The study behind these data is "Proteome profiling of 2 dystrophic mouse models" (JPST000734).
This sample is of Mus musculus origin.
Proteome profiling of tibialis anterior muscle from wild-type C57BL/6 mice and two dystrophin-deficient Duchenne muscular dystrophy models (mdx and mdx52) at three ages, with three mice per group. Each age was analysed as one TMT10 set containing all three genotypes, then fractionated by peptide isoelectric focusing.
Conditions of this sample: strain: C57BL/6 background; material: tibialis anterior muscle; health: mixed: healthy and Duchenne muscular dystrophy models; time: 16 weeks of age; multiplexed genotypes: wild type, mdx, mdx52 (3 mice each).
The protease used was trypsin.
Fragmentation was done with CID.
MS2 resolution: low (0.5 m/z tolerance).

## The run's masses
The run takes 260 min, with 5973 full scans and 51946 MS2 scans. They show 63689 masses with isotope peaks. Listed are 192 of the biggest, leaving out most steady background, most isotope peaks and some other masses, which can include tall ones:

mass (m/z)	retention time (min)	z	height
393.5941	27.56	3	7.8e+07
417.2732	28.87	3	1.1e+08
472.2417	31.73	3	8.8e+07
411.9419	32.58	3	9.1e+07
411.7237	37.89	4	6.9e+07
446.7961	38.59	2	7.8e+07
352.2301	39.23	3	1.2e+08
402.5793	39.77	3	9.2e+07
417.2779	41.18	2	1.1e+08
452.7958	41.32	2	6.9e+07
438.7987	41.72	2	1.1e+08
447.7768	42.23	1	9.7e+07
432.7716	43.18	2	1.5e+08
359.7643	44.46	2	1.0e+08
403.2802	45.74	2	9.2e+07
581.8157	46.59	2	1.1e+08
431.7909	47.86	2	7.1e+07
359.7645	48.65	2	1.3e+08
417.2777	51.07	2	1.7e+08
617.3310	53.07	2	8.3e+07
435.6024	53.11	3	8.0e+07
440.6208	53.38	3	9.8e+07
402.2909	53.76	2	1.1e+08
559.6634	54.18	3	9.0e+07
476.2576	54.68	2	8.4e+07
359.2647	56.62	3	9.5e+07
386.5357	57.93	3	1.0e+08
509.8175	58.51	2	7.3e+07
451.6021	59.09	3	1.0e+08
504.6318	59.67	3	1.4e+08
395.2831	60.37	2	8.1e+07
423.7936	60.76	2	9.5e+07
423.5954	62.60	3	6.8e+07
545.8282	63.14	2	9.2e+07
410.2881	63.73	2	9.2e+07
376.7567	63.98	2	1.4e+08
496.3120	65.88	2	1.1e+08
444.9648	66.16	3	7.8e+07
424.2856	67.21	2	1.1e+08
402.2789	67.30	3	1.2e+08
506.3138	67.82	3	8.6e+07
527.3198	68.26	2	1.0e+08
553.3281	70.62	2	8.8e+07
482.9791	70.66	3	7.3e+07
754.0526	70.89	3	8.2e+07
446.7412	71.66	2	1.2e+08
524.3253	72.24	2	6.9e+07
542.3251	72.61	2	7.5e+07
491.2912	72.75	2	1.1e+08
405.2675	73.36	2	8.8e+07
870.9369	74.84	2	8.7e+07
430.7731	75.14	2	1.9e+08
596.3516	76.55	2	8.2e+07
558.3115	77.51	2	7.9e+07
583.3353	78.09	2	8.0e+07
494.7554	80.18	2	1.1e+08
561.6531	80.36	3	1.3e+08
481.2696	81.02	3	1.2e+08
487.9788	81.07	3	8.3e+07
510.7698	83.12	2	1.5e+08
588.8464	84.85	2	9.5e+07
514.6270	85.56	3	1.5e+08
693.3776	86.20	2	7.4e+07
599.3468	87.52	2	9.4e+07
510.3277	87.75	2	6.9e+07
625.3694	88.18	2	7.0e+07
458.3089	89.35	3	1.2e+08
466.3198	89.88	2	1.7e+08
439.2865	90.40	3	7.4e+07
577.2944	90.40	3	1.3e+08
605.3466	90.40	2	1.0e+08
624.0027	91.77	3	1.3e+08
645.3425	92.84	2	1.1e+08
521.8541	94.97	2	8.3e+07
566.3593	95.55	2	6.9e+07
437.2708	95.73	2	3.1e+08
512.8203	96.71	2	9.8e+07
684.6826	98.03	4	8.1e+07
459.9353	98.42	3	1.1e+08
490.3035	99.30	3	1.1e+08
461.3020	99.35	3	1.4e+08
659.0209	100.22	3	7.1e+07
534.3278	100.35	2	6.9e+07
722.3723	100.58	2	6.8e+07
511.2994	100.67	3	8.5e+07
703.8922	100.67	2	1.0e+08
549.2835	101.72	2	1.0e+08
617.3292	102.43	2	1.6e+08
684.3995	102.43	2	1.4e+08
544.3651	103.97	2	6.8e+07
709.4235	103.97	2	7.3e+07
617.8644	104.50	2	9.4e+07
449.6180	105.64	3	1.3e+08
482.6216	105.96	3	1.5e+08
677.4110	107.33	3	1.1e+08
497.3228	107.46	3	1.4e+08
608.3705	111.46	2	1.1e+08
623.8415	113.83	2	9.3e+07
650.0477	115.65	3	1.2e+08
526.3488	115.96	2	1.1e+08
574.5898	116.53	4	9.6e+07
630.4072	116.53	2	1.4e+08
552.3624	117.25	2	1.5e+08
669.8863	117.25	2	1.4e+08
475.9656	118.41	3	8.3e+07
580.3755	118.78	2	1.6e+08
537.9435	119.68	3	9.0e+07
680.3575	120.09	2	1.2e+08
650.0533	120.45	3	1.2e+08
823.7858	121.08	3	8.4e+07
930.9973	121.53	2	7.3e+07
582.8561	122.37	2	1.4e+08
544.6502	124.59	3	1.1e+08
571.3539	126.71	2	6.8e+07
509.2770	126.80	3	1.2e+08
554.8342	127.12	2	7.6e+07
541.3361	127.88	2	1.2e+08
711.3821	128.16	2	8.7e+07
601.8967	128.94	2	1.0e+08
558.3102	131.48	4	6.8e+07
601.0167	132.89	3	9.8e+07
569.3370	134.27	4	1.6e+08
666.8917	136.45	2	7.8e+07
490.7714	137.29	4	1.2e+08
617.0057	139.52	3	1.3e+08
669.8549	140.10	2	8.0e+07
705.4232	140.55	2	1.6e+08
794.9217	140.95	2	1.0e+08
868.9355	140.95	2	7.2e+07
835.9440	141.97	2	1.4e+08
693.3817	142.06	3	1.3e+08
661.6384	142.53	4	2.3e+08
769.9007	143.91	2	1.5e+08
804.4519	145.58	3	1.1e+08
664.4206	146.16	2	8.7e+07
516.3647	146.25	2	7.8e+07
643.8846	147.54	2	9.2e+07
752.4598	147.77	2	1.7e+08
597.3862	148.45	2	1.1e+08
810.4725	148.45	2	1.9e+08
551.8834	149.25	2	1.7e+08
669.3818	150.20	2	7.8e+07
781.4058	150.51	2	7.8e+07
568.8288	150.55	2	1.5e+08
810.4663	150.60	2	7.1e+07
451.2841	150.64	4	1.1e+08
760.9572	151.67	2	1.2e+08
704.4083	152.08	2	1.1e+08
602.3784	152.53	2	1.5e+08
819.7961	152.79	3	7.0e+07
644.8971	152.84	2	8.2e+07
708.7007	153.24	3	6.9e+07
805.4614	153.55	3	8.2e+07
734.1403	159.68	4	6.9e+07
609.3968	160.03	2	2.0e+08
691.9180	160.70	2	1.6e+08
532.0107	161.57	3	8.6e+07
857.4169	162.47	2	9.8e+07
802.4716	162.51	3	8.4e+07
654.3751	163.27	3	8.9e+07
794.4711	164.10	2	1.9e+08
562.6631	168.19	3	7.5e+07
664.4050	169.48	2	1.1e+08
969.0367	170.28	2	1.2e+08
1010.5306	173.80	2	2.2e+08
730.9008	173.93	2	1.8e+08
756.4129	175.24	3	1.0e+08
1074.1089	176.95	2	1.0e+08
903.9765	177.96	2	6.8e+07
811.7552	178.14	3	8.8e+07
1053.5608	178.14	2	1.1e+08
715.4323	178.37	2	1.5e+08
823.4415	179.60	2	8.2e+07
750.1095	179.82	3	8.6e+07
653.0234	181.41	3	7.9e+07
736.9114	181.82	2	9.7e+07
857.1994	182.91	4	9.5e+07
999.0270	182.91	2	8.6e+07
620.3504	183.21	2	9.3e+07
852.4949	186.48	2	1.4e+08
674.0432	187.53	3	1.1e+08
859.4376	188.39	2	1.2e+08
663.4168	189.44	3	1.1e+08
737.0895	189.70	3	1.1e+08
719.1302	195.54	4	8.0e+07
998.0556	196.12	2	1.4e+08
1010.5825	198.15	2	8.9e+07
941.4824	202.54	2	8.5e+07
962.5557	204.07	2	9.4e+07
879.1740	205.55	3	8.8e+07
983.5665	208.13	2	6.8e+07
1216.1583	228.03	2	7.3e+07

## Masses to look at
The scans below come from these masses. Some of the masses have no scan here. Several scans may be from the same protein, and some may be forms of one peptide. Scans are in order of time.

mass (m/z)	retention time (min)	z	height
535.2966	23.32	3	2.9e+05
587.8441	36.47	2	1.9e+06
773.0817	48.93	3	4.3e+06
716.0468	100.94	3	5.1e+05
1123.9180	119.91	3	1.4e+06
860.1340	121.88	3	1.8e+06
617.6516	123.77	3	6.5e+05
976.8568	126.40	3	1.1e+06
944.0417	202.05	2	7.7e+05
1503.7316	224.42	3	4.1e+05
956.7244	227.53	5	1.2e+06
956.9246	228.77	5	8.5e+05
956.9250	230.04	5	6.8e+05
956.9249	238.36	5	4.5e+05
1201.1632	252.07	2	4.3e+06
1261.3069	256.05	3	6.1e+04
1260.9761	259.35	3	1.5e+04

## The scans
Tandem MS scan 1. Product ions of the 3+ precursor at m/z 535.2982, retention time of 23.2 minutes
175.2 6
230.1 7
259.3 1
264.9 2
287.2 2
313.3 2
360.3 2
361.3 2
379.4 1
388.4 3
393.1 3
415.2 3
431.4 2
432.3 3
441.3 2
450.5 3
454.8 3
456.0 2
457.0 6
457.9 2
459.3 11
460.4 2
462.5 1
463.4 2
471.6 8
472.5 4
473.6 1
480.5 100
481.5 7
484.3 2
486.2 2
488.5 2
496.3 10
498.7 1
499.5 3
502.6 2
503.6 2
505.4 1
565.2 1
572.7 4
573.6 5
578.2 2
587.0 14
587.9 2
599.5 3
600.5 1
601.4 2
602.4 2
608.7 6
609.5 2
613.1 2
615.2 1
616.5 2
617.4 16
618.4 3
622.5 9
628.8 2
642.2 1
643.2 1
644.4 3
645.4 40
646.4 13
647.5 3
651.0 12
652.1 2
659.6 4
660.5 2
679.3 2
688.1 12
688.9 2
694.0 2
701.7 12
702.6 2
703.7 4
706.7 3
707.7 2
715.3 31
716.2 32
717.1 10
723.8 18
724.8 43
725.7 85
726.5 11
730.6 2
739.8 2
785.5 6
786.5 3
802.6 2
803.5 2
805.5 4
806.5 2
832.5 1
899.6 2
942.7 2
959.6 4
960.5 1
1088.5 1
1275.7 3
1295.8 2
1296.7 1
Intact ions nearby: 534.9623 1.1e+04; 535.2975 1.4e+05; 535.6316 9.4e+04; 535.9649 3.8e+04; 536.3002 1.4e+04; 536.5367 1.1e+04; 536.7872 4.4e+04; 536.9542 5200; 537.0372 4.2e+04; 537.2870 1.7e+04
Peptide call: [TMT6plex]-GTAGEP[Oxidation]GK[TMT6plex]AGER (70%)
Labelled peaks: 175.2: y1, 361.3: y3, 432.3: y4, 959.6: y7, 480.5: y7++, 573.6: y9++, 659.6: y11++, 388.4: b2, 459.3: b3, 645.4: b5, 587.0: b8++, 622.5: b9++, 651.0: b10++, 715.3: b11++, 617.4: a5, 460.4: b3 M+1, 646.4: b5 M+1, 960.5: y7 M+1

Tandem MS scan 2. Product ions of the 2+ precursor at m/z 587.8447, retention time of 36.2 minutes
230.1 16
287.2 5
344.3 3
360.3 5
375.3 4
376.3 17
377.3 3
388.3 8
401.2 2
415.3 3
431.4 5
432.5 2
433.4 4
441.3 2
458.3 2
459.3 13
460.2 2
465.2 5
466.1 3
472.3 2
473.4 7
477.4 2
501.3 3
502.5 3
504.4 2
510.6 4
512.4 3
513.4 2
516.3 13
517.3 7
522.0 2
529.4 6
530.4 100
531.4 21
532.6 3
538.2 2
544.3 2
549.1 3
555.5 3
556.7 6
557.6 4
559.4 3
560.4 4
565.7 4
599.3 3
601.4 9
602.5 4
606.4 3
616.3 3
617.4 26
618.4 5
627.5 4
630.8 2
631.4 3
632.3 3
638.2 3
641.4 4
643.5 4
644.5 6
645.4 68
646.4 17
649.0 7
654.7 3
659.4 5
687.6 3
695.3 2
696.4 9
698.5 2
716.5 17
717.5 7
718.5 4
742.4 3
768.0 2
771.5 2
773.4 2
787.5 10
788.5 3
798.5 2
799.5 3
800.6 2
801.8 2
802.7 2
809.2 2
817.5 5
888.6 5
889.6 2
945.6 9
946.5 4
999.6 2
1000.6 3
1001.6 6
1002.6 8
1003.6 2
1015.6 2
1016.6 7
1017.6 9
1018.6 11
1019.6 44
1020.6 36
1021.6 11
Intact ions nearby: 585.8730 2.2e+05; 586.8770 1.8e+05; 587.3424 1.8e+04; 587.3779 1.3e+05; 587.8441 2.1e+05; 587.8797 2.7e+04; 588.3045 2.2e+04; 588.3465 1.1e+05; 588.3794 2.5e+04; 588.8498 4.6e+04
Peptide call: [TMT6plex]-GTAGEPGK[TMT6plex] (99%)
Labelled peaks: 376.3: y1, 433.4: y2, 530.4: y3, 659.4: y4, 716.5: y5, 787.5: y6, 888.6: y7, 287.2: b1, 388.3: b2, 459.3: b3, 516.3: b4, 645.4: b5, 742.4: b6, 799.5: b7, 415.3: y2-H2O, 512.4: y3-H2O, 641.4: y4-H2O, 698.5: y5-H2O, 441.3: b3-H2O, 627.5: b5-H2O, 360.3: a2, 431.4: a3, 617.4: a5, 377.3: y1 M+1, 460.2: b3 M+1, 531.4: y3 M+1, 646.4: b5 M+1, 717.5: y5 M+1, 788.5: y6 M+1, 889.6: y7 M+1

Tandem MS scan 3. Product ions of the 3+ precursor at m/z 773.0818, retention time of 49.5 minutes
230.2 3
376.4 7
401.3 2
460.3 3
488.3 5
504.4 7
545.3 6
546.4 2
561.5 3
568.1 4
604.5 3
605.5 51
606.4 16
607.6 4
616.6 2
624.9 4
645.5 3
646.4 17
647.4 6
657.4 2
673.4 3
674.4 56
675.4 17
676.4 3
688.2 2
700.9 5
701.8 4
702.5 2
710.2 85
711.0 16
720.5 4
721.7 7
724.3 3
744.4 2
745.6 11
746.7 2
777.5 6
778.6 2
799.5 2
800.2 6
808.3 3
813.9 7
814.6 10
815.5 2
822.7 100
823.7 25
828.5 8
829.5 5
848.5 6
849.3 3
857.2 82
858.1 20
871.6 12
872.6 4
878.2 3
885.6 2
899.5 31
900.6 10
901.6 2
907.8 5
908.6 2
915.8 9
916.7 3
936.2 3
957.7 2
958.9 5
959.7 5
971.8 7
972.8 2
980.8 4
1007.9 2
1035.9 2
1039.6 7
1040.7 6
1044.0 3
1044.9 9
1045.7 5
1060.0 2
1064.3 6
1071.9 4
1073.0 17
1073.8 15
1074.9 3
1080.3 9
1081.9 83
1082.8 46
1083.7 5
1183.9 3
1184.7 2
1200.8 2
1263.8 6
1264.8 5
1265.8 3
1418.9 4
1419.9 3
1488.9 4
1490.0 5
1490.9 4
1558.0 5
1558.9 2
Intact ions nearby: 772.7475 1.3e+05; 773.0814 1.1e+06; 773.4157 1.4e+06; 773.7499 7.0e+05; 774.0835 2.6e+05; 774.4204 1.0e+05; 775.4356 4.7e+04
Peptide call: [TMT6plex]-GNSGEPGAP[Oxidation]GNK[TMT6plex]GDTGAK[TMT6plex] (70%)
Labelled peaks: 376.4: y1, 504.4: y3, 605.5: y4, 720.5: y5, 777.5: y6, 1418.9: y10, 710.2: y10++, 1490.0: y11, 745.6: y11++, 822.7: y13++, 915.8: y15++, 401.3: b2, 488.3: b3, 545.3: b4, 674.4: b5, 828.5: b7, 899.5: b8, 857.2: b14++, 936.2: b16++, 971.8: b17++, 702.5: y5-H2O, 460.3: a3, 646.4: a5, 871.6: a8, 546.4: b4 M+1, 606.4: y4 M+1, 675.4: b5 M+1, 778.6: y6 M+1, 829.5: b7 M+1, 900.6: b8 M+1, 1419.9: y10 M+1, 1490.9: y11 M+1

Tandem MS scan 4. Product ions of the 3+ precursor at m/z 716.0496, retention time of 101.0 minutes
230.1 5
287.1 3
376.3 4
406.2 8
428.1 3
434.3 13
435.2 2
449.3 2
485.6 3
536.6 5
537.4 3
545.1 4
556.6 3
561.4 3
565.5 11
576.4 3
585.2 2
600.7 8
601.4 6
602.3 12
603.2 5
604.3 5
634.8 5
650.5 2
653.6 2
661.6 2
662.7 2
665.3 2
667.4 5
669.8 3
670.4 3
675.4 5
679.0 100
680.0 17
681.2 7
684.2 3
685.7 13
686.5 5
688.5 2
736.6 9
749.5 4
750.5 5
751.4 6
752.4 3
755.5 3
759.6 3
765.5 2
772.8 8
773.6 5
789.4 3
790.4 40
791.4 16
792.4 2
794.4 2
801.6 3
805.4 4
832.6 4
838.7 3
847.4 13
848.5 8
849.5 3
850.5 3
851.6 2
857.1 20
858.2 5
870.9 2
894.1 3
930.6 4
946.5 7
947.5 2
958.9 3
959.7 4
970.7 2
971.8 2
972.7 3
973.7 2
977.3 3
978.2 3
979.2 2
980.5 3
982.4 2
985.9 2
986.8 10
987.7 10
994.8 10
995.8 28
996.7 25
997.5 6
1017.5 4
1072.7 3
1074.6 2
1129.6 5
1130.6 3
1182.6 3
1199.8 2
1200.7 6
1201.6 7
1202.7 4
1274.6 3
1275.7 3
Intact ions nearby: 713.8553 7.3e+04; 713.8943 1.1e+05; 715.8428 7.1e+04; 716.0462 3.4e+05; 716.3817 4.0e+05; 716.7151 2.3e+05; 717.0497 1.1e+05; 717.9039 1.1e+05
Peptide call: [TMT6plex]-GFP[Oxidation]GADGVAGP[Oxidation]K[TMT6plex]GPSGER (70%)
Labelled peaks: 602.3: y6, 1129.6: y9, 565.5: y9++, 1200.7: y10, 600.7: y10++, 679.0: y12++, 736.6: y13++, 857.1: y16++, 434.3: b2, 604.3: b4, 675.4: b5, 790.4: b6, 847.4: b7, 946.5: b8, 1017.5: b9, 1074.6: b10, 772.8: b12++, 986.8: b17++, 406.2: a2, 435.2: b2 M+1, 603.2: y6 M+1, 791.4: b6 M+1, 848.5: b7 M+1, 947.5: b8 M+1, 1130.6: y9 M+1

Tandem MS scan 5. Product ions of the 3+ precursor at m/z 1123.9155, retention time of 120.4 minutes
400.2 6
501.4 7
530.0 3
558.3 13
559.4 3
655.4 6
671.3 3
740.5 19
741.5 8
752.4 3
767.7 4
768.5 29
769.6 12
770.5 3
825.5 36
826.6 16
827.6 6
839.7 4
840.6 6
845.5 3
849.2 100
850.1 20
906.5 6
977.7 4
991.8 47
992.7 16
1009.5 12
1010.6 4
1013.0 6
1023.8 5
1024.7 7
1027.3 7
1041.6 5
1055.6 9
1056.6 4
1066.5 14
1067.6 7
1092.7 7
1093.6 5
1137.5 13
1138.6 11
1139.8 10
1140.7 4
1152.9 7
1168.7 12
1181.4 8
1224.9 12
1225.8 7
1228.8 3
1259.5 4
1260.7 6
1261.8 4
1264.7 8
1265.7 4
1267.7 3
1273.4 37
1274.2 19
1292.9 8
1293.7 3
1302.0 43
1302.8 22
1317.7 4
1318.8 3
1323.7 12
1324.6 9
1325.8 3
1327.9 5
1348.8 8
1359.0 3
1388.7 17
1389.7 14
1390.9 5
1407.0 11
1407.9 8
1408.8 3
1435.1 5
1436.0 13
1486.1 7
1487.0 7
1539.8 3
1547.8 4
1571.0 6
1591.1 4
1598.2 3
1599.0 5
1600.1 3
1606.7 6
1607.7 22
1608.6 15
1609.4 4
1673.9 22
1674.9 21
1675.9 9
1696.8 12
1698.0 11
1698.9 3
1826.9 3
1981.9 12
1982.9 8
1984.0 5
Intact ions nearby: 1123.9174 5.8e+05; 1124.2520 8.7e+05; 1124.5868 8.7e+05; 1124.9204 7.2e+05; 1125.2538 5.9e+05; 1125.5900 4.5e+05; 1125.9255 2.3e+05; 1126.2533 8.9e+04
Peptide call: not identified

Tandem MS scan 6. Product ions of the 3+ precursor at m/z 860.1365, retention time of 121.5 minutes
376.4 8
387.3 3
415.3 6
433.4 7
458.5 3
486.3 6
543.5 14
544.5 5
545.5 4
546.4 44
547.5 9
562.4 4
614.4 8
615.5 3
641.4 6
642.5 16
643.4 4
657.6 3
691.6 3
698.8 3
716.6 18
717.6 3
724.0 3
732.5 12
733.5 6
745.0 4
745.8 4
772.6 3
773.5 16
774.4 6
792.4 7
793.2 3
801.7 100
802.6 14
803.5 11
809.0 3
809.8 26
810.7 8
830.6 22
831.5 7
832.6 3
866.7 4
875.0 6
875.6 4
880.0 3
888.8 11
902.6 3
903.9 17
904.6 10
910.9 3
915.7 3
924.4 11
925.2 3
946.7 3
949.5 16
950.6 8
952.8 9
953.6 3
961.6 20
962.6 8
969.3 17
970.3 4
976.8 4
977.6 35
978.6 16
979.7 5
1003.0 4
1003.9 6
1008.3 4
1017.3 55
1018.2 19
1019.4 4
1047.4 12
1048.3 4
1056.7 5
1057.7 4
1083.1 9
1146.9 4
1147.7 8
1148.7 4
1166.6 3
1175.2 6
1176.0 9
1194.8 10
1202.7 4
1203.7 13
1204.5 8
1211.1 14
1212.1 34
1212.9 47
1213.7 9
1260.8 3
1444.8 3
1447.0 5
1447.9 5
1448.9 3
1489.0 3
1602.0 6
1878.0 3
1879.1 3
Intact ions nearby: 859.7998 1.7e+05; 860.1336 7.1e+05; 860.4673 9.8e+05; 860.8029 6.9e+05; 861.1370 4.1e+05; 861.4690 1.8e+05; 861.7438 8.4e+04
Peptide call: [TMT6plex]-GQAGVMGFP[Oxidation]GP[Oxidation]K[TMT6plex]GTAGEP[Oxidation]GK[TMT6plex] (90%)
Labelled peaks: 376.4: y1, 433.4: y2, 546.4: y3, 732.5: y5, 803.5: y6, 904.6: y7, 961.6: y8, 716.6: y10++, 1489.0: y11, 745.0: y11++, 1602.0: y12, 801.7: y12++, 903.9: y14++, 969.3: y15++, 1047.4: y17++, 1146.9: y19++, 486.3: b3, 543.5: b4, 642.5: b5, 773.5: b6, 830.6: b7, 977.6: b8, 1147.7: b10, 1260.8: b11, 809.8: b12++, 888.8: b14++, 924.4: b15++, 952.8: b16++, 1017.3: b17++, 657.6: y4-H2O, 458.5: a3, 614.4: a5, 949.5: a8, 544.5: b4 M+1, 547.5: y3 M+1, 643.4: b5 M+1, 733.5: y5 M+1, 774.4: b6 M+1, 831.5: b7 M+1, 962.6: y8 M+1, 978.6: b8 M+1, 1148.7: b10 M+1

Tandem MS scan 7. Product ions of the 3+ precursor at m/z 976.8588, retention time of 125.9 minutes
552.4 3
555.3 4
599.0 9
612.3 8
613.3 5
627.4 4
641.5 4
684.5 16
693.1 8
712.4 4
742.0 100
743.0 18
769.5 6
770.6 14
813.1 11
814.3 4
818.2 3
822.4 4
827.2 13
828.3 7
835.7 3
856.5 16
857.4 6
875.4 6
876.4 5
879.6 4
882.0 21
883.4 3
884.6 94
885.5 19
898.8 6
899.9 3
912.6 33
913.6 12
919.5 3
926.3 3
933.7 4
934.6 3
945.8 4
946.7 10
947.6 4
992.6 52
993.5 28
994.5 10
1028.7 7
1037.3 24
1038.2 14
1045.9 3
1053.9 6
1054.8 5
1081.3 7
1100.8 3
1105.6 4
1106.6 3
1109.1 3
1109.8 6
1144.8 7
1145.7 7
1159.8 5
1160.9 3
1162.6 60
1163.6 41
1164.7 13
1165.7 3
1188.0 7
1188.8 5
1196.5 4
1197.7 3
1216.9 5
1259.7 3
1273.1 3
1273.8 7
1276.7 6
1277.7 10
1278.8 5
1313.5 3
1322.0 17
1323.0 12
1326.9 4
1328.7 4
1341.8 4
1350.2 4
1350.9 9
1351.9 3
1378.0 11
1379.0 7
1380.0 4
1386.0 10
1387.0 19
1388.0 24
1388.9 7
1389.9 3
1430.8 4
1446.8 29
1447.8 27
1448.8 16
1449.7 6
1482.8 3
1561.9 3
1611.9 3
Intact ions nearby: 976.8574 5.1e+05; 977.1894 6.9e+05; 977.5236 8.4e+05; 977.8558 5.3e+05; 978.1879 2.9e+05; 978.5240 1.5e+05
Peptide call: [TMT6plex]-GPP[Oxidation]GSAGSPGK[TMT6plex]DGLNGLP[Oxidation]GPIGP[Oxidation]P[Oxidation]GPR (35%) or [TMT6plex]-GPP[Oxidation]GSAGSPGK[TMT6plex]DGLNGLP[Oxidation]GPIGPP[Oxidation]GP[Oxidation]R (35%)
The doubt is over which residue is modified.
Labelled peaks, taking the likeliest candidate: 555.3: y5, 612.3: y6, 822.4: y8, 879.6: y9, 992.6: y10, 1105.6: y11, 1162.6: y12, 1276.7: y13, 1446.8: y15, 1561.9: y16, 1037.3: y19++, 1322.0: y26++, 641.5: b5, 712.4: b6, 769.5: b7, 856.5: b8, 1482.8: b12, 742.0: b12++, 770.6: b13++, 827.2: b14++, 912.6: b16++, 1378.0: b26++, 684.5: b11++ or a6, 857.4: b8 M+1, 993.5: y10 M+1, 1106.6: y11 M+1, 1163.6: y12 M+1, 1447.8: y15 M+1

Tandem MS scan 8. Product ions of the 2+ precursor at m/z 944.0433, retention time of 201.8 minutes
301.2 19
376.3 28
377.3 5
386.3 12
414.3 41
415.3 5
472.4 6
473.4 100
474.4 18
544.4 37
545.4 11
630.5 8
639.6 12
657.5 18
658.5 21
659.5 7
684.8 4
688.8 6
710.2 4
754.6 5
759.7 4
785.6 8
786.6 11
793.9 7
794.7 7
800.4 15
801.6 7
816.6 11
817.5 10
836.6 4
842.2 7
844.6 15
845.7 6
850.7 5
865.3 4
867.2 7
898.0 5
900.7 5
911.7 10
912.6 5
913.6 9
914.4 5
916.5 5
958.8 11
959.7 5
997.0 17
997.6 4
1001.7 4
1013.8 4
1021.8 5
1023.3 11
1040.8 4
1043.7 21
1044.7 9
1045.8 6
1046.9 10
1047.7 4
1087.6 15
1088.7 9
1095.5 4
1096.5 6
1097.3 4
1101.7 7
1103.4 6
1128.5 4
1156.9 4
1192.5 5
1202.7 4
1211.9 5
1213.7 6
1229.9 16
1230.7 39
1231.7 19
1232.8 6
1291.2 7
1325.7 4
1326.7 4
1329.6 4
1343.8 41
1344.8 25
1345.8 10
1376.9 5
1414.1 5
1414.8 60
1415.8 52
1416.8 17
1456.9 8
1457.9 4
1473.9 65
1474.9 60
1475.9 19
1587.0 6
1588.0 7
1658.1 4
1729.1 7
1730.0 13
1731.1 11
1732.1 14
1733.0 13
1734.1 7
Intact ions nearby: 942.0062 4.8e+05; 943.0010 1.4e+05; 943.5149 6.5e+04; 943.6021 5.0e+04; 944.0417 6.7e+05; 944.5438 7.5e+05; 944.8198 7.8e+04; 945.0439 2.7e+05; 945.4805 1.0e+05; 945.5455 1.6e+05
Peptide call: [TMT6plex]-ALPFWNEE[Methyl]IAPK[TMT6plex] (85%) or [TMT6plex]-ALPFWNE[Methyl]EIAPK[TMT6plex] (5%)
The doubt is over which residue is modified.
Labelled peaks, taking the likeliest candidate: 376.3: y1, 473.4: y2, 544.4: y3, 657.5: y4, 1043.7: y7, 1229.9: y8, 1376.9: y9, 1473.9: y10, 1587.0: y11, 301.2: b1, 414.3: b2, 658.5: b4, 844.6: b5, 1087.6: b7, 1230.7: b8, 1343.8: b9, 1414.8: b10, 639.6: y4-H2O, 911.7: y6-H2O, 1456.9: y10-NH3, 1213.7: b8-NH3, 1325.7: b9-H2O, 386.3: a2, 630.5: a4, 816.6: a5, 1202.7: a8, 377.3: y1 M+1, 415.3: b2 M+1, 474.4: y2 M+1, 545.4: y3 M+1, 659.5: b4 M+1, 845.7: b5 M+1, 1044.7: y7 M+1, 1088.7: b7 M+1, 1231.7: b8 M+1, 1344.8: b9 M+1, 1415.8: b10 M+1, 1457.9: y10-NH3 M+1, 1474.9: y10 M+1, 1588.0: y11 M+1

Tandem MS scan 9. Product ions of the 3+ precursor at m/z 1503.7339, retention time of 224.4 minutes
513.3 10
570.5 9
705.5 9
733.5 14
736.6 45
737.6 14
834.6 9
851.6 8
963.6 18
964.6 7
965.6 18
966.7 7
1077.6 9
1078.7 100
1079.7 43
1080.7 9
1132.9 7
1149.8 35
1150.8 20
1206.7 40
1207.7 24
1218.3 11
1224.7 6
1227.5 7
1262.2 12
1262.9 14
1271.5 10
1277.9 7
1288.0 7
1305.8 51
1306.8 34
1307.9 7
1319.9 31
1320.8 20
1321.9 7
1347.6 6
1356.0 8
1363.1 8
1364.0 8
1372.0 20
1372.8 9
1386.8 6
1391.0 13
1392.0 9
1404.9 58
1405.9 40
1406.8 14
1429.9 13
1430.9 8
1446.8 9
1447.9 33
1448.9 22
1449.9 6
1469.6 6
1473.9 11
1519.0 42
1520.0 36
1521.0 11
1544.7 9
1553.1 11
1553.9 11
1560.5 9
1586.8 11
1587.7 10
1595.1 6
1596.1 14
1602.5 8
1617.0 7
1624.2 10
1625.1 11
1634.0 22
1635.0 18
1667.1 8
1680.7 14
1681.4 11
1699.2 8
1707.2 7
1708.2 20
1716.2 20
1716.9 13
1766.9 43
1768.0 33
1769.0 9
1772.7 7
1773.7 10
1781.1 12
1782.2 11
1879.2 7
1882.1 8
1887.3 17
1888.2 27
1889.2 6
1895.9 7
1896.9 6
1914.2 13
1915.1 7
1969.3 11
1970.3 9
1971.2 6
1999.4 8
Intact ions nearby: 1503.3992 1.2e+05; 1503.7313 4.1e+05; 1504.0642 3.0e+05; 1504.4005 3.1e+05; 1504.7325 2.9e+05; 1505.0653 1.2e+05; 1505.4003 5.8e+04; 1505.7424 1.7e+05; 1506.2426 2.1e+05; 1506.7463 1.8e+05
Peptide call: [TMT6plex]-GILGYTEDQVVSC[Carbamidomethyl]DFNSN[Deamidated]SHSSTFDAGAGIALNDNFVK[TMT6plex] (45%) or [TMT6plex]-GILGYTEDQVVSC[Carbamidomethyl]DFN[Deamidated]SNSHSSTFDAGAGIALNDNFVK[TMT6plex] (30%) or [TMT6plex]-GILGYTEDQ[Deamidated]VVSC[Carbamidomethyl]DFNSNSHSSTFDAGAGIALNDNFVK[TMT6plex] (5%)
The doubt is over which residue is modified.
Labelled peaks, taking the likeliest candidate: 736.6: y4, 851.6: y5, 965.6: y6, 1149.8: y8, 1262.9: y9, 1319.9: y10, 1391.0: y11, 1447.9: y12, 1519.0: y13, 1634.0: y14, 1781.1: y15, 1882.1: y16, 1969.3: y17, 1999.4: y35++, 513.3: b3, 570.5: b4, 733.5: b5, 834.6: b6, 963.6: b7, 1206.7: b9, 1305.8: b10, 1404.9: b11, 1766.9: b14, 1914.2: b15, 1271.5: b21++, 1560.5: b27++, 1596.1: b28++, 1624.2: b29++, 1617.0: y14-NH3, 1386.8: b11-H2O, 1473.9: b12-H2O, 1262.2: b21-H2O++, 1586.8: b28-H2O++, 705.5: a5, 1277.9: a10, 1078.7: y7 or b8, 1716.2: y30++ or b31++, 737.6: y4 M+1, 964.6: b7 M+1, 966.7: y6 M+1, 1150.8: y8 M+1, 1207.7: b9 M+1, 1306.8: b10 M+1, 1320.8: y10 M+1, 1392.0: y11 M+1, 1405.9: b11 M+1, 1448.9: y12 M+1, 1520.0: y13 M+1, 1635.0: y14 M+1, 1768.0: b14 M+1, 1782.2: y15 M+1, 1915.1: b15 M+1, 1970.3: y17 M+1

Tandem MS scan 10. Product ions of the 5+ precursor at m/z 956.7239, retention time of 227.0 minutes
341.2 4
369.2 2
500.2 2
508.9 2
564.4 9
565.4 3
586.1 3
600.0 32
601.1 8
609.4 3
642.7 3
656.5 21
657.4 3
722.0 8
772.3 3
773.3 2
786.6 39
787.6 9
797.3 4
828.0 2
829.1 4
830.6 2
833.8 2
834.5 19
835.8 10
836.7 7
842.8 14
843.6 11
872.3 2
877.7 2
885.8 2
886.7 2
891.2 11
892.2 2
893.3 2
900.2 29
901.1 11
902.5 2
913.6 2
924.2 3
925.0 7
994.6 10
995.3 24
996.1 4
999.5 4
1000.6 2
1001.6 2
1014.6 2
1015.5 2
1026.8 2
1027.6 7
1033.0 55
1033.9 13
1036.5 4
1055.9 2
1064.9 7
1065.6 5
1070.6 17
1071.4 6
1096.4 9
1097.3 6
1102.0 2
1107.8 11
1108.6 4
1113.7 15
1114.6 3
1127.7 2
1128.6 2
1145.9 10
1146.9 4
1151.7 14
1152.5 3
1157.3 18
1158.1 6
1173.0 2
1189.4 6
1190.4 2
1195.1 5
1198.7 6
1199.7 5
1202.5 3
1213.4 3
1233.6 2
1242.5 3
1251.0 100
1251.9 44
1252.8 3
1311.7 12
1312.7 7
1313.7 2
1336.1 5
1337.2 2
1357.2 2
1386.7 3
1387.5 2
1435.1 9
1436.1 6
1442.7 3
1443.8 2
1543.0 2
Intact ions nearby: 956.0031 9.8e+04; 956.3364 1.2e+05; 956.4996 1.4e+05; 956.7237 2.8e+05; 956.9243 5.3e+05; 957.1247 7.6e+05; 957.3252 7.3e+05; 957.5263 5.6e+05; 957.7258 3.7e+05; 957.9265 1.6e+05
Peptide call: [TMT6plex]-HLEGMSDQAIMELNLPTGIPIVYELDQNLK[TMT6plex]PTK[TMT6plex]PMR (99%)
Labelled peaks: 1096.4: y14++, 1145.9: y15++, 1251.0: y17++, 1336.1: y19++, 1435.1: y21++, 994.6: y22+++, 1033.0: y23+++, 1070.6: y24+++, 1113.7: y25+++, 1157.3: y26+++, 609.4: b3, 797.3: b5, 999.5: b7, 564.4: b8++, 1198.7: b9, 600.0: b9++, 1311.7: b10, 656.5: b10++, 1442.7: b11, 786.6: b12++, 842.8: b13++, 900.2: b14++, 891.2: y19+++ or b14-H2O++, 1000.6: b7 M+1, 1199.7: b9 M+1, 1312.7: b10 M+1, 1443.8: b11 M+1

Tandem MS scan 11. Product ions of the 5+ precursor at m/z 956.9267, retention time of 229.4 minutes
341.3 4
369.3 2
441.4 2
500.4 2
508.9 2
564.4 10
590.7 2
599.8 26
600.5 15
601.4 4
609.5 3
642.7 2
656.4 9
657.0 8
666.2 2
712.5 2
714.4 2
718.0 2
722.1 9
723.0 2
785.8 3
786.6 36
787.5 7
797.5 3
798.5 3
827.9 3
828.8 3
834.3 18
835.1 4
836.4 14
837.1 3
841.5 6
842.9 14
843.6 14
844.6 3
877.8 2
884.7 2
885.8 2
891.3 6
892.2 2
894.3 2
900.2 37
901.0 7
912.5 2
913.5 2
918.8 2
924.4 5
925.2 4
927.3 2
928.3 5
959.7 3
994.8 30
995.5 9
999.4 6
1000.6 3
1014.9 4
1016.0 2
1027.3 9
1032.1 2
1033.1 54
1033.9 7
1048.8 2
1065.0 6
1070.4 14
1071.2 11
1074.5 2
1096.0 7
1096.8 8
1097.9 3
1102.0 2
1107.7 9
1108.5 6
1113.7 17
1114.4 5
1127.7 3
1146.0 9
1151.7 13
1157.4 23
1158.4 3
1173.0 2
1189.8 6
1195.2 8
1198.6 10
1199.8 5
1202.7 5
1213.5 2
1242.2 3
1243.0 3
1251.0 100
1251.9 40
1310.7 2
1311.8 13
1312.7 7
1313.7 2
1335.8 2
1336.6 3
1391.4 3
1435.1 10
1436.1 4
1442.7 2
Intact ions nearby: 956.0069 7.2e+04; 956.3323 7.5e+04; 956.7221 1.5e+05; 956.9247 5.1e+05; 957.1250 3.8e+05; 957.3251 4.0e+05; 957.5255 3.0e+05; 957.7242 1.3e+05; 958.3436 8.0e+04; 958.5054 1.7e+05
Peptide call: [TMT6plex]-HLEGMSDQAIMELNLPTGIPIVYELDQNLK[TMT6plex]PTK[TMT6plex]PMR as its M+1 isotope (55%) or [TMT6plex]-HLEGMSDQAIMELNLPTGIPIVYELDQN[Deamidated]LK[TMT6plex]PTK[TMT6plex]PMR (15%) or [TMT6plex]-HLEGMSDQAIMELN[Deamidated]LPTGIPIVYELDQNLK[TMT6plex]PTK[TMT6plex]PMR (5%) or [TMT6plex]-HLEGMSDQAIMELNLPTGIPIVYELDQ[Deamidated]NLK[TMT6plex]PTK[TMT6plex]PMR (5%)
Labelled peaks, taking the likeliest candidate: 836.4: y10++, 1146.0: y15++, 1251.0: y17++, 1335.8: y19++, 1435.1: y21++, 994.8: y22+++, 1033.1: y23+++, 1070.4: y24+++, 1113.7: y25+++, 1157.4: y26+++, 609.5: b3, 797.5: b5, 999.4: b7, 1127.7: b8, 564.4: b8++, 1198.6: b9, 599.8: b9++, 1311.8: b10, 656.4: b10++, 1442.7: b11, 722.1: b11++, 786.6: b12++, 842.9: b13++, 900.2: b14++, 1199.8: b9 M+1, 1312.7: b10 M+1

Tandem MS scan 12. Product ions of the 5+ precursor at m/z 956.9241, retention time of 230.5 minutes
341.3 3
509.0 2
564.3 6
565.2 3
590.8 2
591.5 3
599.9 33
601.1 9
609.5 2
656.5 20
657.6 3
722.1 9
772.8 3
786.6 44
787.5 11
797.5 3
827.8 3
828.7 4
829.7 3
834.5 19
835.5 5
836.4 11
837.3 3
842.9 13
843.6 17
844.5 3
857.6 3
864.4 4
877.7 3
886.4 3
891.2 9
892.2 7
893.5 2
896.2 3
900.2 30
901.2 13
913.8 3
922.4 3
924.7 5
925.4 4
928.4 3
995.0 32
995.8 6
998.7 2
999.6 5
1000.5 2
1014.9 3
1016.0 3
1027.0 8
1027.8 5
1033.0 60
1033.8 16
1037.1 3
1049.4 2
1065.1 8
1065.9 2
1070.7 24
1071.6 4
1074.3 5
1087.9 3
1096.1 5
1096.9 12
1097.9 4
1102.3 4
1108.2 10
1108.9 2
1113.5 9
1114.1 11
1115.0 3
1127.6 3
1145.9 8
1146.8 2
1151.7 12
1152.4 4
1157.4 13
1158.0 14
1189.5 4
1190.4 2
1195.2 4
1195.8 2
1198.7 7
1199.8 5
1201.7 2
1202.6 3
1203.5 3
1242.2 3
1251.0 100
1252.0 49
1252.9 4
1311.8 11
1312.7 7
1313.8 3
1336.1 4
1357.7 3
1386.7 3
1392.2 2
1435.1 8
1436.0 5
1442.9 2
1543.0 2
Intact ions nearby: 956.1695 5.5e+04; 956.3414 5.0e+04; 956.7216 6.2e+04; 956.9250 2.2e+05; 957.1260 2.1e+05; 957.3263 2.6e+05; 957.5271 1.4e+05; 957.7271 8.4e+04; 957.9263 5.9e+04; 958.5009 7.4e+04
Peptide call: [TMT6plex]-HLEGMSDQAIMELNLPTGIPIVYELDQNLK[TMT6plex]PTK[TMT6plex]PMR as its M+1 isotope (65%) or [TMT6plex]-HLEGMSDQAIMELN[Deamidated]LPTGIPIVYELDQNLK[TMT6plex]PTK[TMT6plex]PMR (10%) or [TMT6plex]-HLEGMSDQAIMELNLPTGIPIVYELDQ[Deamidated]NLK[TMT6plex]PTK[TMT6plex]PMR (5%)
Labelled peaks, taking the likeliest candidate: 1543.0: y9, 836.4: y10++, 1251.0: y17++, 995.0: y22+++, 1033.0: y23+++, 1070.7: y24+++, 1113.5: y25+++, 1157.4: y26+++, 609.5: b3, 797.5: b5, 999.6: b7, 1127.6: b8, 1198.7: b9, 599.9: b9++, 1311.8: b10, 656.5: b10++, 722.1: b11++, 786.6: b12++, 842.9: b13++, 900.2: b14++, 891.2: y19+++ or b14-H2O++, 1000.5: b7 M+1, 1199.8: b9 M+1, 1312.7: b10 M+1

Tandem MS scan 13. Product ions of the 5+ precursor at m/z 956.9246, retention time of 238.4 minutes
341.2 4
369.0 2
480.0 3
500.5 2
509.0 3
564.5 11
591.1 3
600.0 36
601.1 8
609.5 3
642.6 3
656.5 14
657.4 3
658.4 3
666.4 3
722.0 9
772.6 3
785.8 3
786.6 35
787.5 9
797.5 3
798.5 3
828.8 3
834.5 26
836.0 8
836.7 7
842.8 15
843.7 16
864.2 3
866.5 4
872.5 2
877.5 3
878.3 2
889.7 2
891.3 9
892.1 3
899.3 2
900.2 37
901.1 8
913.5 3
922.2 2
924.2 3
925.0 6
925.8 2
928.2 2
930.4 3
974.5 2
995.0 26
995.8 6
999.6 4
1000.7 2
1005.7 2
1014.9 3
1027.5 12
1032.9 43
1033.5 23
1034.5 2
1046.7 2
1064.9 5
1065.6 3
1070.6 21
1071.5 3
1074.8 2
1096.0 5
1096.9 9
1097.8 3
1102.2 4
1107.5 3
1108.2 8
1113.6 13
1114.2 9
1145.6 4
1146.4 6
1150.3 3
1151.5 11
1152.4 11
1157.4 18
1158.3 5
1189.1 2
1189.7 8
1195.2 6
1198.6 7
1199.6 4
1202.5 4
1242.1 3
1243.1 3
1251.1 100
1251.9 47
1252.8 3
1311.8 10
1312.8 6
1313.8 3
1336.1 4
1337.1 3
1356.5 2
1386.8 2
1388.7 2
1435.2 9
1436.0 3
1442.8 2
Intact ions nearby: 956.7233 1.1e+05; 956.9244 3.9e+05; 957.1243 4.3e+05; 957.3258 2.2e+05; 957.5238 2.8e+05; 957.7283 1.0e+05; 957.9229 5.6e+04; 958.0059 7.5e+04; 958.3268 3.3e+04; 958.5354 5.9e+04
Peptide call: [TMT6plex]-HLEGMSDQAIMELNLPTGIPIVYELDQNLK[TMT6plex]PTK[TMT6plex]PMR as its M+1 isotope (55%) or [TMT6plex]-HLEGMSDQAIMELNLPTGIPIVYELDQN[Deamidated]LK[TMT6plex]PTK[TMT6plex]PMR (15%) or [TMT6plex]-HLEGMSDQAIMELN[Deamidated]LPTGIPIVYELDQNLK[TMT6plex]PTK[TMT6plex]PMR (10%)
Labelled peaks, taking the likeliest candidate: 836.0: y10++, 1251.1: y17++, 1435.2: y21++, 995.0: y22+++, 1032.9: y23+++, 1070.6: y24+++, 1113.6: y25+++, 1157.4: y26+++, 609.5: b3, 666.4: b4, 797.5: b5, 999.6: b7, 564.5: b8++, 1198.6: b9, 600.0: b9++, 1311.8: b10, 656.5: b10++, 1442.8: b11, 722.0: b11++, 786.6: b12++, 842.8: b13++, 900.2: b14++, 1000.7: b7 M+1, 1199.6: b9 M+1, 1312.8: b10 M+1

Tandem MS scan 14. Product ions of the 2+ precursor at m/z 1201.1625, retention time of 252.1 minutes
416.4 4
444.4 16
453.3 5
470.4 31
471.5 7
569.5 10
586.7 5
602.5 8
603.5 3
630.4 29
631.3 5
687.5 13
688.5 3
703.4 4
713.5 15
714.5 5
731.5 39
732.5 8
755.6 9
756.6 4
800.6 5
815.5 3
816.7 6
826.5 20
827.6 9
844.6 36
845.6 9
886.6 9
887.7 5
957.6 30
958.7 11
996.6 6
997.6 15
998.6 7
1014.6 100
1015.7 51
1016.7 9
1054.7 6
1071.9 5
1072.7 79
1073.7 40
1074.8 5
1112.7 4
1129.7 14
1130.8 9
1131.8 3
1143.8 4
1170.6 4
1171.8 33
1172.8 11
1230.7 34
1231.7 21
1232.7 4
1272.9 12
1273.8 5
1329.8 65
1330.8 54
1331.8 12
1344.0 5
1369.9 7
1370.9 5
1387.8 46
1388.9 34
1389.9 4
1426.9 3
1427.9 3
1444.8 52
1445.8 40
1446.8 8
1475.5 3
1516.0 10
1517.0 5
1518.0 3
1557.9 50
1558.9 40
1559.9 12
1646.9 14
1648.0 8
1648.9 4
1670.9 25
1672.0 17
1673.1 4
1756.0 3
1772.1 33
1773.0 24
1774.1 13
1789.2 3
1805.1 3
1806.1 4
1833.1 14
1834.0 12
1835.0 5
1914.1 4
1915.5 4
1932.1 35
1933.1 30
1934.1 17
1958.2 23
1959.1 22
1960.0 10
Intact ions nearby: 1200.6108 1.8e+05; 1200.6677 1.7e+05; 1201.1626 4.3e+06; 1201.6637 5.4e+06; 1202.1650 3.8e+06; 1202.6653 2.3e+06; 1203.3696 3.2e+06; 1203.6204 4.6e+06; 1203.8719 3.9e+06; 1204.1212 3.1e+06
Peptide call: [TMT6plex]-TLWTILDVTDQMWVPVVR (99%)
Labelled peaks: 470.4: y4, 569.5: y5, 755.6: y6, 886.6: y7, 1014.6: y8, 1129.7: y9, 1230.7: y10, 1329.8: y11, 1444.8: y12, 1557.9: y13, 1670.9: y14, 1772.1: y15, 1958.2: y16, 444.4: b2, 630.4: b3, 731.5: b4, 844.6: b5, 957.6: b6, 1072.7: b7, 1171.8: b8, 1272.9: b9, 1387.8: b10, 1516.0: b11, 1646.9: b12, 1833.1: b13, 1932.1: b14, 453.3: y4-NH3, 996.6: y8-H2O, 997.6: y8-NH3, 1112.7: y9-NH3, 1426.9: y12-H2O, 1427.9: y12-NH3, 713.5: b4-H2O, 826.5: b5-H2O, 1054.7: b7-H2O, 1369.9: b10-H2O, 1914.1: b14-H2O, 416.4: a2, 602.5: a3, 703.4: a4, 816.7: a5, 1143.8: a8, 1805.1: a13, 471.5: y4 M+1, 631.3: b3 M+1, 714.5: b4-H2O M+1, 732.5: b4 M+1, 756.6: y6 M+1, 827.6: b5-H2O M+1, 845.6: b5 M+1, 887.7: y7 M+1, 958.7: b6 M+1, 998.6: y8-NH3 M+1, 1015.7: y8 M+1, 1073.7: b7 M+1, 1130.8: y9 M+1, 1172.8: b8 M+1, 1231.7: y10 M+1, 1273.8: b9 M+1, 1330.8: y11 M+1, 1370.9: b10-H2O M+1, 1388.9: b10 M+1, 1445.8: y12 M+1, 1517.0: b11 M+1, 1558.9: y13 M+1, 1648.0: b12 M+1, 1672.0: y14 M+1, 1773.0: y15 M+1, 1834.0: b13 M+1, 1933.1: b14 M+1, 1959.1: y16 M+1

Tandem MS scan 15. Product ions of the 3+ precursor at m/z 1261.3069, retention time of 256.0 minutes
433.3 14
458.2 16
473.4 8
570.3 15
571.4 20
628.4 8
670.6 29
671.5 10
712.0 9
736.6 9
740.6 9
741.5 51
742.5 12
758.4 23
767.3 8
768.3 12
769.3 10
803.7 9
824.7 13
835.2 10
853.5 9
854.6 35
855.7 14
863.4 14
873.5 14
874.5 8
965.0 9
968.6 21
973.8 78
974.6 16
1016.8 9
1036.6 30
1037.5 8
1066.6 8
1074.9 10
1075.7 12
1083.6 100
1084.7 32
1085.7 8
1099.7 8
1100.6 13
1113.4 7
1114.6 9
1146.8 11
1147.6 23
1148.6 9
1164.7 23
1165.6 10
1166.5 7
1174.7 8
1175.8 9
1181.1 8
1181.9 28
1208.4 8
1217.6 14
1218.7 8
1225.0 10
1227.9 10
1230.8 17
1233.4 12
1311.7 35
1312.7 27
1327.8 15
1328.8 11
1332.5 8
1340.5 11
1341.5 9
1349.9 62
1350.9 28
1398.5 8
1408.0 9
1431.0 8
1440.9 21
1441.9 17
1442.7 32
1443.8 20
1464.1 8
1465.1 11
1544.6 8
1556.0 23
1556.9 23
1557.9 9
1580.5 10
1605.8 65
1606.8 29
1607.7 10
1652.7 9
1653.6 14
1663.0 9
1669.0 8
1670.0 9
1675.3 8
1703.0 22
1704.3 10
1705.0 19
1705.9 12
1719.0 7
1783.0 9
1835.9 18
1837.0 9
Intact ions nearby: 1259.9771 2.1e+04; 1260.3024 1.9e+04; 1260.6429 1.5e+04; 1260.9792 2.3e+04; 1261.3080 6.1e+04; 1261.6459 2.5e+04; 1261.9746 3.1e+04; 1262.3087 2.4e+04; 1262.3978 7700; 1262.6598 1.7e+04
Peptide call: [TMT6plex]-VEIVAINDPFIDLNYMVYMFQYDSTHGK[TMT6plex] as its M+1 isotope (65%) or [TMT6plex]-VEIVAINDPFIDLNYMVYMFQ[Deamidated]YDSTHGK[TMT6plex] (15%)
Labelled peaks, taking the likeliest candidate: 433.3: y2, 570.3: y3, 758.4: y5, 873.5: y6, 1036.6: y7, 1164.7: y8, 1311.7: y9, 1442.7: y10, 1605.8: y11, 1705.0: y12, 1835.9: y13, 1113.4: y16++, 1227.9: y18++, 1349.9: y20++, 1464.1: y22++, 458.2: b2, 571.4: b3, 670.6: b4, 741.5: b5, 854.6: b6, 968.6: b7, 1083.6: b8, 1327.8: b10, 1440.9: b11, 1669.0: b13, 1783.0: b14, 973.8: b15++, 1675.3: b26++, 1147.6: y8-NH3, 1066.6: b8-NH3, 1556.0: b24++ or b12, 742.5: b5 M+1, 855.7: b6 M+1, 874.5: y6 M+1, 1037.5: y7 M+1, 1084.7: b8 M+1, 1148.6: y8-NH3 M+1, 1165.6: y8 M+1, 1312.7: y9 M+1, 1328.8: b10 M+1, 1441.9: b11 M+1, 1443.8: y10 M+1, 1606.8: y11 M+1, 1670.0: b13 M+1, 1705.9: y12 M+1, 1837.0: y13 M+1

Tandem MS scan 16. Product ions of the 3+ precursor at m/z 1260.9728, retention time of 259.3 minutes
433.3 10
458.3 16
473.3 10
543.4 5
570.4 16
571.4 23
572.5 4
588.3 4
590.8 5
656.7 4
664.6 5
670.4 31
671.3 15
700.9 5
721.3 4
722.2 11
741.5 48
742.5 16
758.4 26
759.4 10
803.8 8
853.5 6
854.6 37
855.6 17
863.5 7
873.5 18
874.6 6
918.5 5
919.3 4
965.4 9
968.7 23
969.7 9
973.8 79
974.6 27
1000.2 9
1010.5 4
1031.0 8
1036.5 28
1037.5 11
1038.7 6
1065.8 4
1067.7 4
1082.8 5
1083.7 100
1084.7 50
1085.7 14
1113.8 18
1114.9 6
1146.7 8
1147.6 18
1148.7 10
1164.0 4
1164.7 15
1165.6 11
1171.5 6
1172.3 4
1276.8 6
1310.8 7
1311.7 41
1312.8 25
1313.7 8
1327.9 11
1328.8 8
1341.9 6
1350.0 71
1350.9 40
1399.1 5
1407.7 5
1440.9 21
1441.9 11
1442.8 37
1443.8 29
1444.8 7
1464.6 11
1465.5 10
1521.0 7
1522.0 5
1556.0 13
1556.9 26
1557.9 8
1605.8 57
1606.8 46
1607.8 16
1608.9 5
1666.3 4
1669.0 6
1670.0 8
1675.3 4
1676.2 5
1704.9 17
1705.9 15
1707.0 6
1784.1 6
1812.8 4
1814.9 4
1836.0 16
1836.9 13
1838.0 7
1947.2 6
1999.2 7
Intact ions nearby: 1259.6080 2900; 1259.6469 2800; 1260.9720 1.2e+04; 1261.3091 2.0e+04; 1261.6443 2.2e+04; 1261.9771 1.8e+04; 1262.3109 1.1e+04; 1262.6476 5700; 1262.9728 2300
Peptide call: [TMT6plex]-VEIVAINDPFIDLNYMVYMFQYDSTHGK[TMT6plex] (99%)
Labelled peaks: 433.3: y2, 570.4: y3, 758.4: y5, 873.5: y6, 1036.5: y7, 1164.7: y8, 1311.7: y9, 1442.8: y10, 722.2: y10++, 1605.8: y11, 1704.9: y12, 1836.0: y13, 918.5: y13++, 1000.2: y14++, 1113.8: y16++, 1350.0: y20++, 1464.6: y22++, 1521.0: y23++, 458.3: b2, 571.4: b3, 670.4: b4, 741.5: b5, 854.6: b6, 968.7: b7, 1083.7: b8, 1327.9: b10, 1440.9: b11, 1669.0: b13, 973.8: b15++, 1675.3: b26++, 1146.7: y8-H2O, 1147.6: y8-NH3, 1310.8: b10-NH3, 543.4: a3, 1556.0: b24++ or b12, 572.5: b3 M+1, 742.5: b5 M+1, 759.4: y5 M+1, 855.6: b6 M+1, 874.6: y6 M+1, 969.7: b7 M+1, 1037.5: y7 M+1, 1084.7: b8 M+1, 1148.7: y8-NH3 M+1, 1165.6: y8 M+1, 1312.8: y9 M+1, 1328.8: b10 M+1, 1441.9: b11 M+1, 1443.8: y10 M+1, 1606.8: y11 M+1, 1670.0: b13 M+1, 1705.9: y12 M+1, 1836.9: y13 M+1

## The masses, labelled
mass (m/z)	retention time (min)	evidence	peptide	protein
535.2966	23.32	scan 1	[TMT6plex]-GTAGEP[Oxidation]GK[TMT6plex]AGER (uncertain)	Col1a1, if the peptide is right
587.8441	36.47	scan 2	[TMT6plex]-GTAGEPGK[TMT6plex]	Col1a1
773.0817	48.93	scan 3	[TMT6plex]-GNSGEPGAP[Oxidation]GNK[TMT6plex]GDTGAK[TMT6plex] (uncertain)	Col1a1, if the peptide is right
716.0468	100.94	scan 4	[TMT6plex]-GFP[Oxidation]GADGVAGP[Oxidation]K[TMT6plex]GPSGER (uncertain)	Col1a1, if the peptide is right
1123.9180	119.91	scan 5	not assigned	-
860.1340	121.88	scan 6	[TMT6plex]-GQAGVMGFP[Oxidation]GP[Oxidation]K[TMT6plex]GTAGEP[Oxidation]GK[TMT6plex]	Col1a1
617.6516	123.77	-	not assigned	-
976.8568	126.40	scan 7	[TMT6plex]-GPP[Oxidation]GSAGSPGK[TMT6plex]DGLNGLP[Oxidation]GPIGP[Oxidation]P[Oxidation]GPR (only a guess)	Col1a1, if the peptide is right
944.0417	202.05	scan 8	[TMT6plex]-ALPFWNEE[Methyl]IAPK[TMT6plex] (site uncertain)	Pgam2
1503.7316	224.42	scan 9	[TMT6plex]-GILGYTEDQVVSC[Carbamidomethyl]DFNSN[Deamidated]SHSSTFDAGAGIALNDNFVK[TMT6plex] (only a guess)	Gapdh, if the peptide is right
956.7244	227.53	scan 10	[TMT6plex]-HLEGMSDQAIMELNLPTGIPIVYELDQNLK[TMT6plex]PTK[TMT6plex]PMR	Pgam2
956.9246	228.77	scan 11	[TMT6plex]-HLEGMSDQAIMELNLPTGIPIVYELDQNLK[TMT6plex]PTK[TMT6plex]PMR as its M+1 isotope (modification uncertain)	Pgam2
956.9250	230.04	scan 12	[TMT6plex]-HLEGMSDQAIMELNLPTGIPIVYELDQNLK[TMT6plex]PTK[TMT6plex]PMR as its M+1 isotope (uncertain)	Pgam2, if the peptide is right
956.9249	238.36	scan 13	[TMT6plex]-HLEGMSDQAIMELNLPTGIPIVYELDQNLK[TMT6plex]PTK[TMT6plex]PMR as its M+1 isotope (uncertain)	Pgam2, if the peptide is right
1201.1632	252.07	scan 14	[TMT6plex]-TLWTILDVTDQMWVPVVR	Pgam2
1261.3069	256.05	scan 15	[TMT6plex]-VEIVAINDPFIDLNYMVYMFQYDSTHGK[TMT6plex] as its M+1 isotope (uncertain)	Gapdh, if the peptide is right
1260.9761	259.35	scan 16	[TMT6plex]-VEIVAINDPFIDLNYMVYMFQYDSTHGK[TMT6plex]	Gapdh

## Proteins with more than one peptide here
- Scans 2 and 6: 2 peptides of Collagen alpha-1(I) chain (Col1a1, P11087). These scans cover residues 564-583 of its 1453 residues. Scans 1, 3, 4 and 7 may belong here too.
- Scans 8, 10, 11 and 14: 3 peptides of Phosphoglycerate mutase 2 (Pgam2, O70250). These scans cover residues 66-83, 163-174 and 196-231 of its 253 residues. Scans 12 and 13 may belong here too.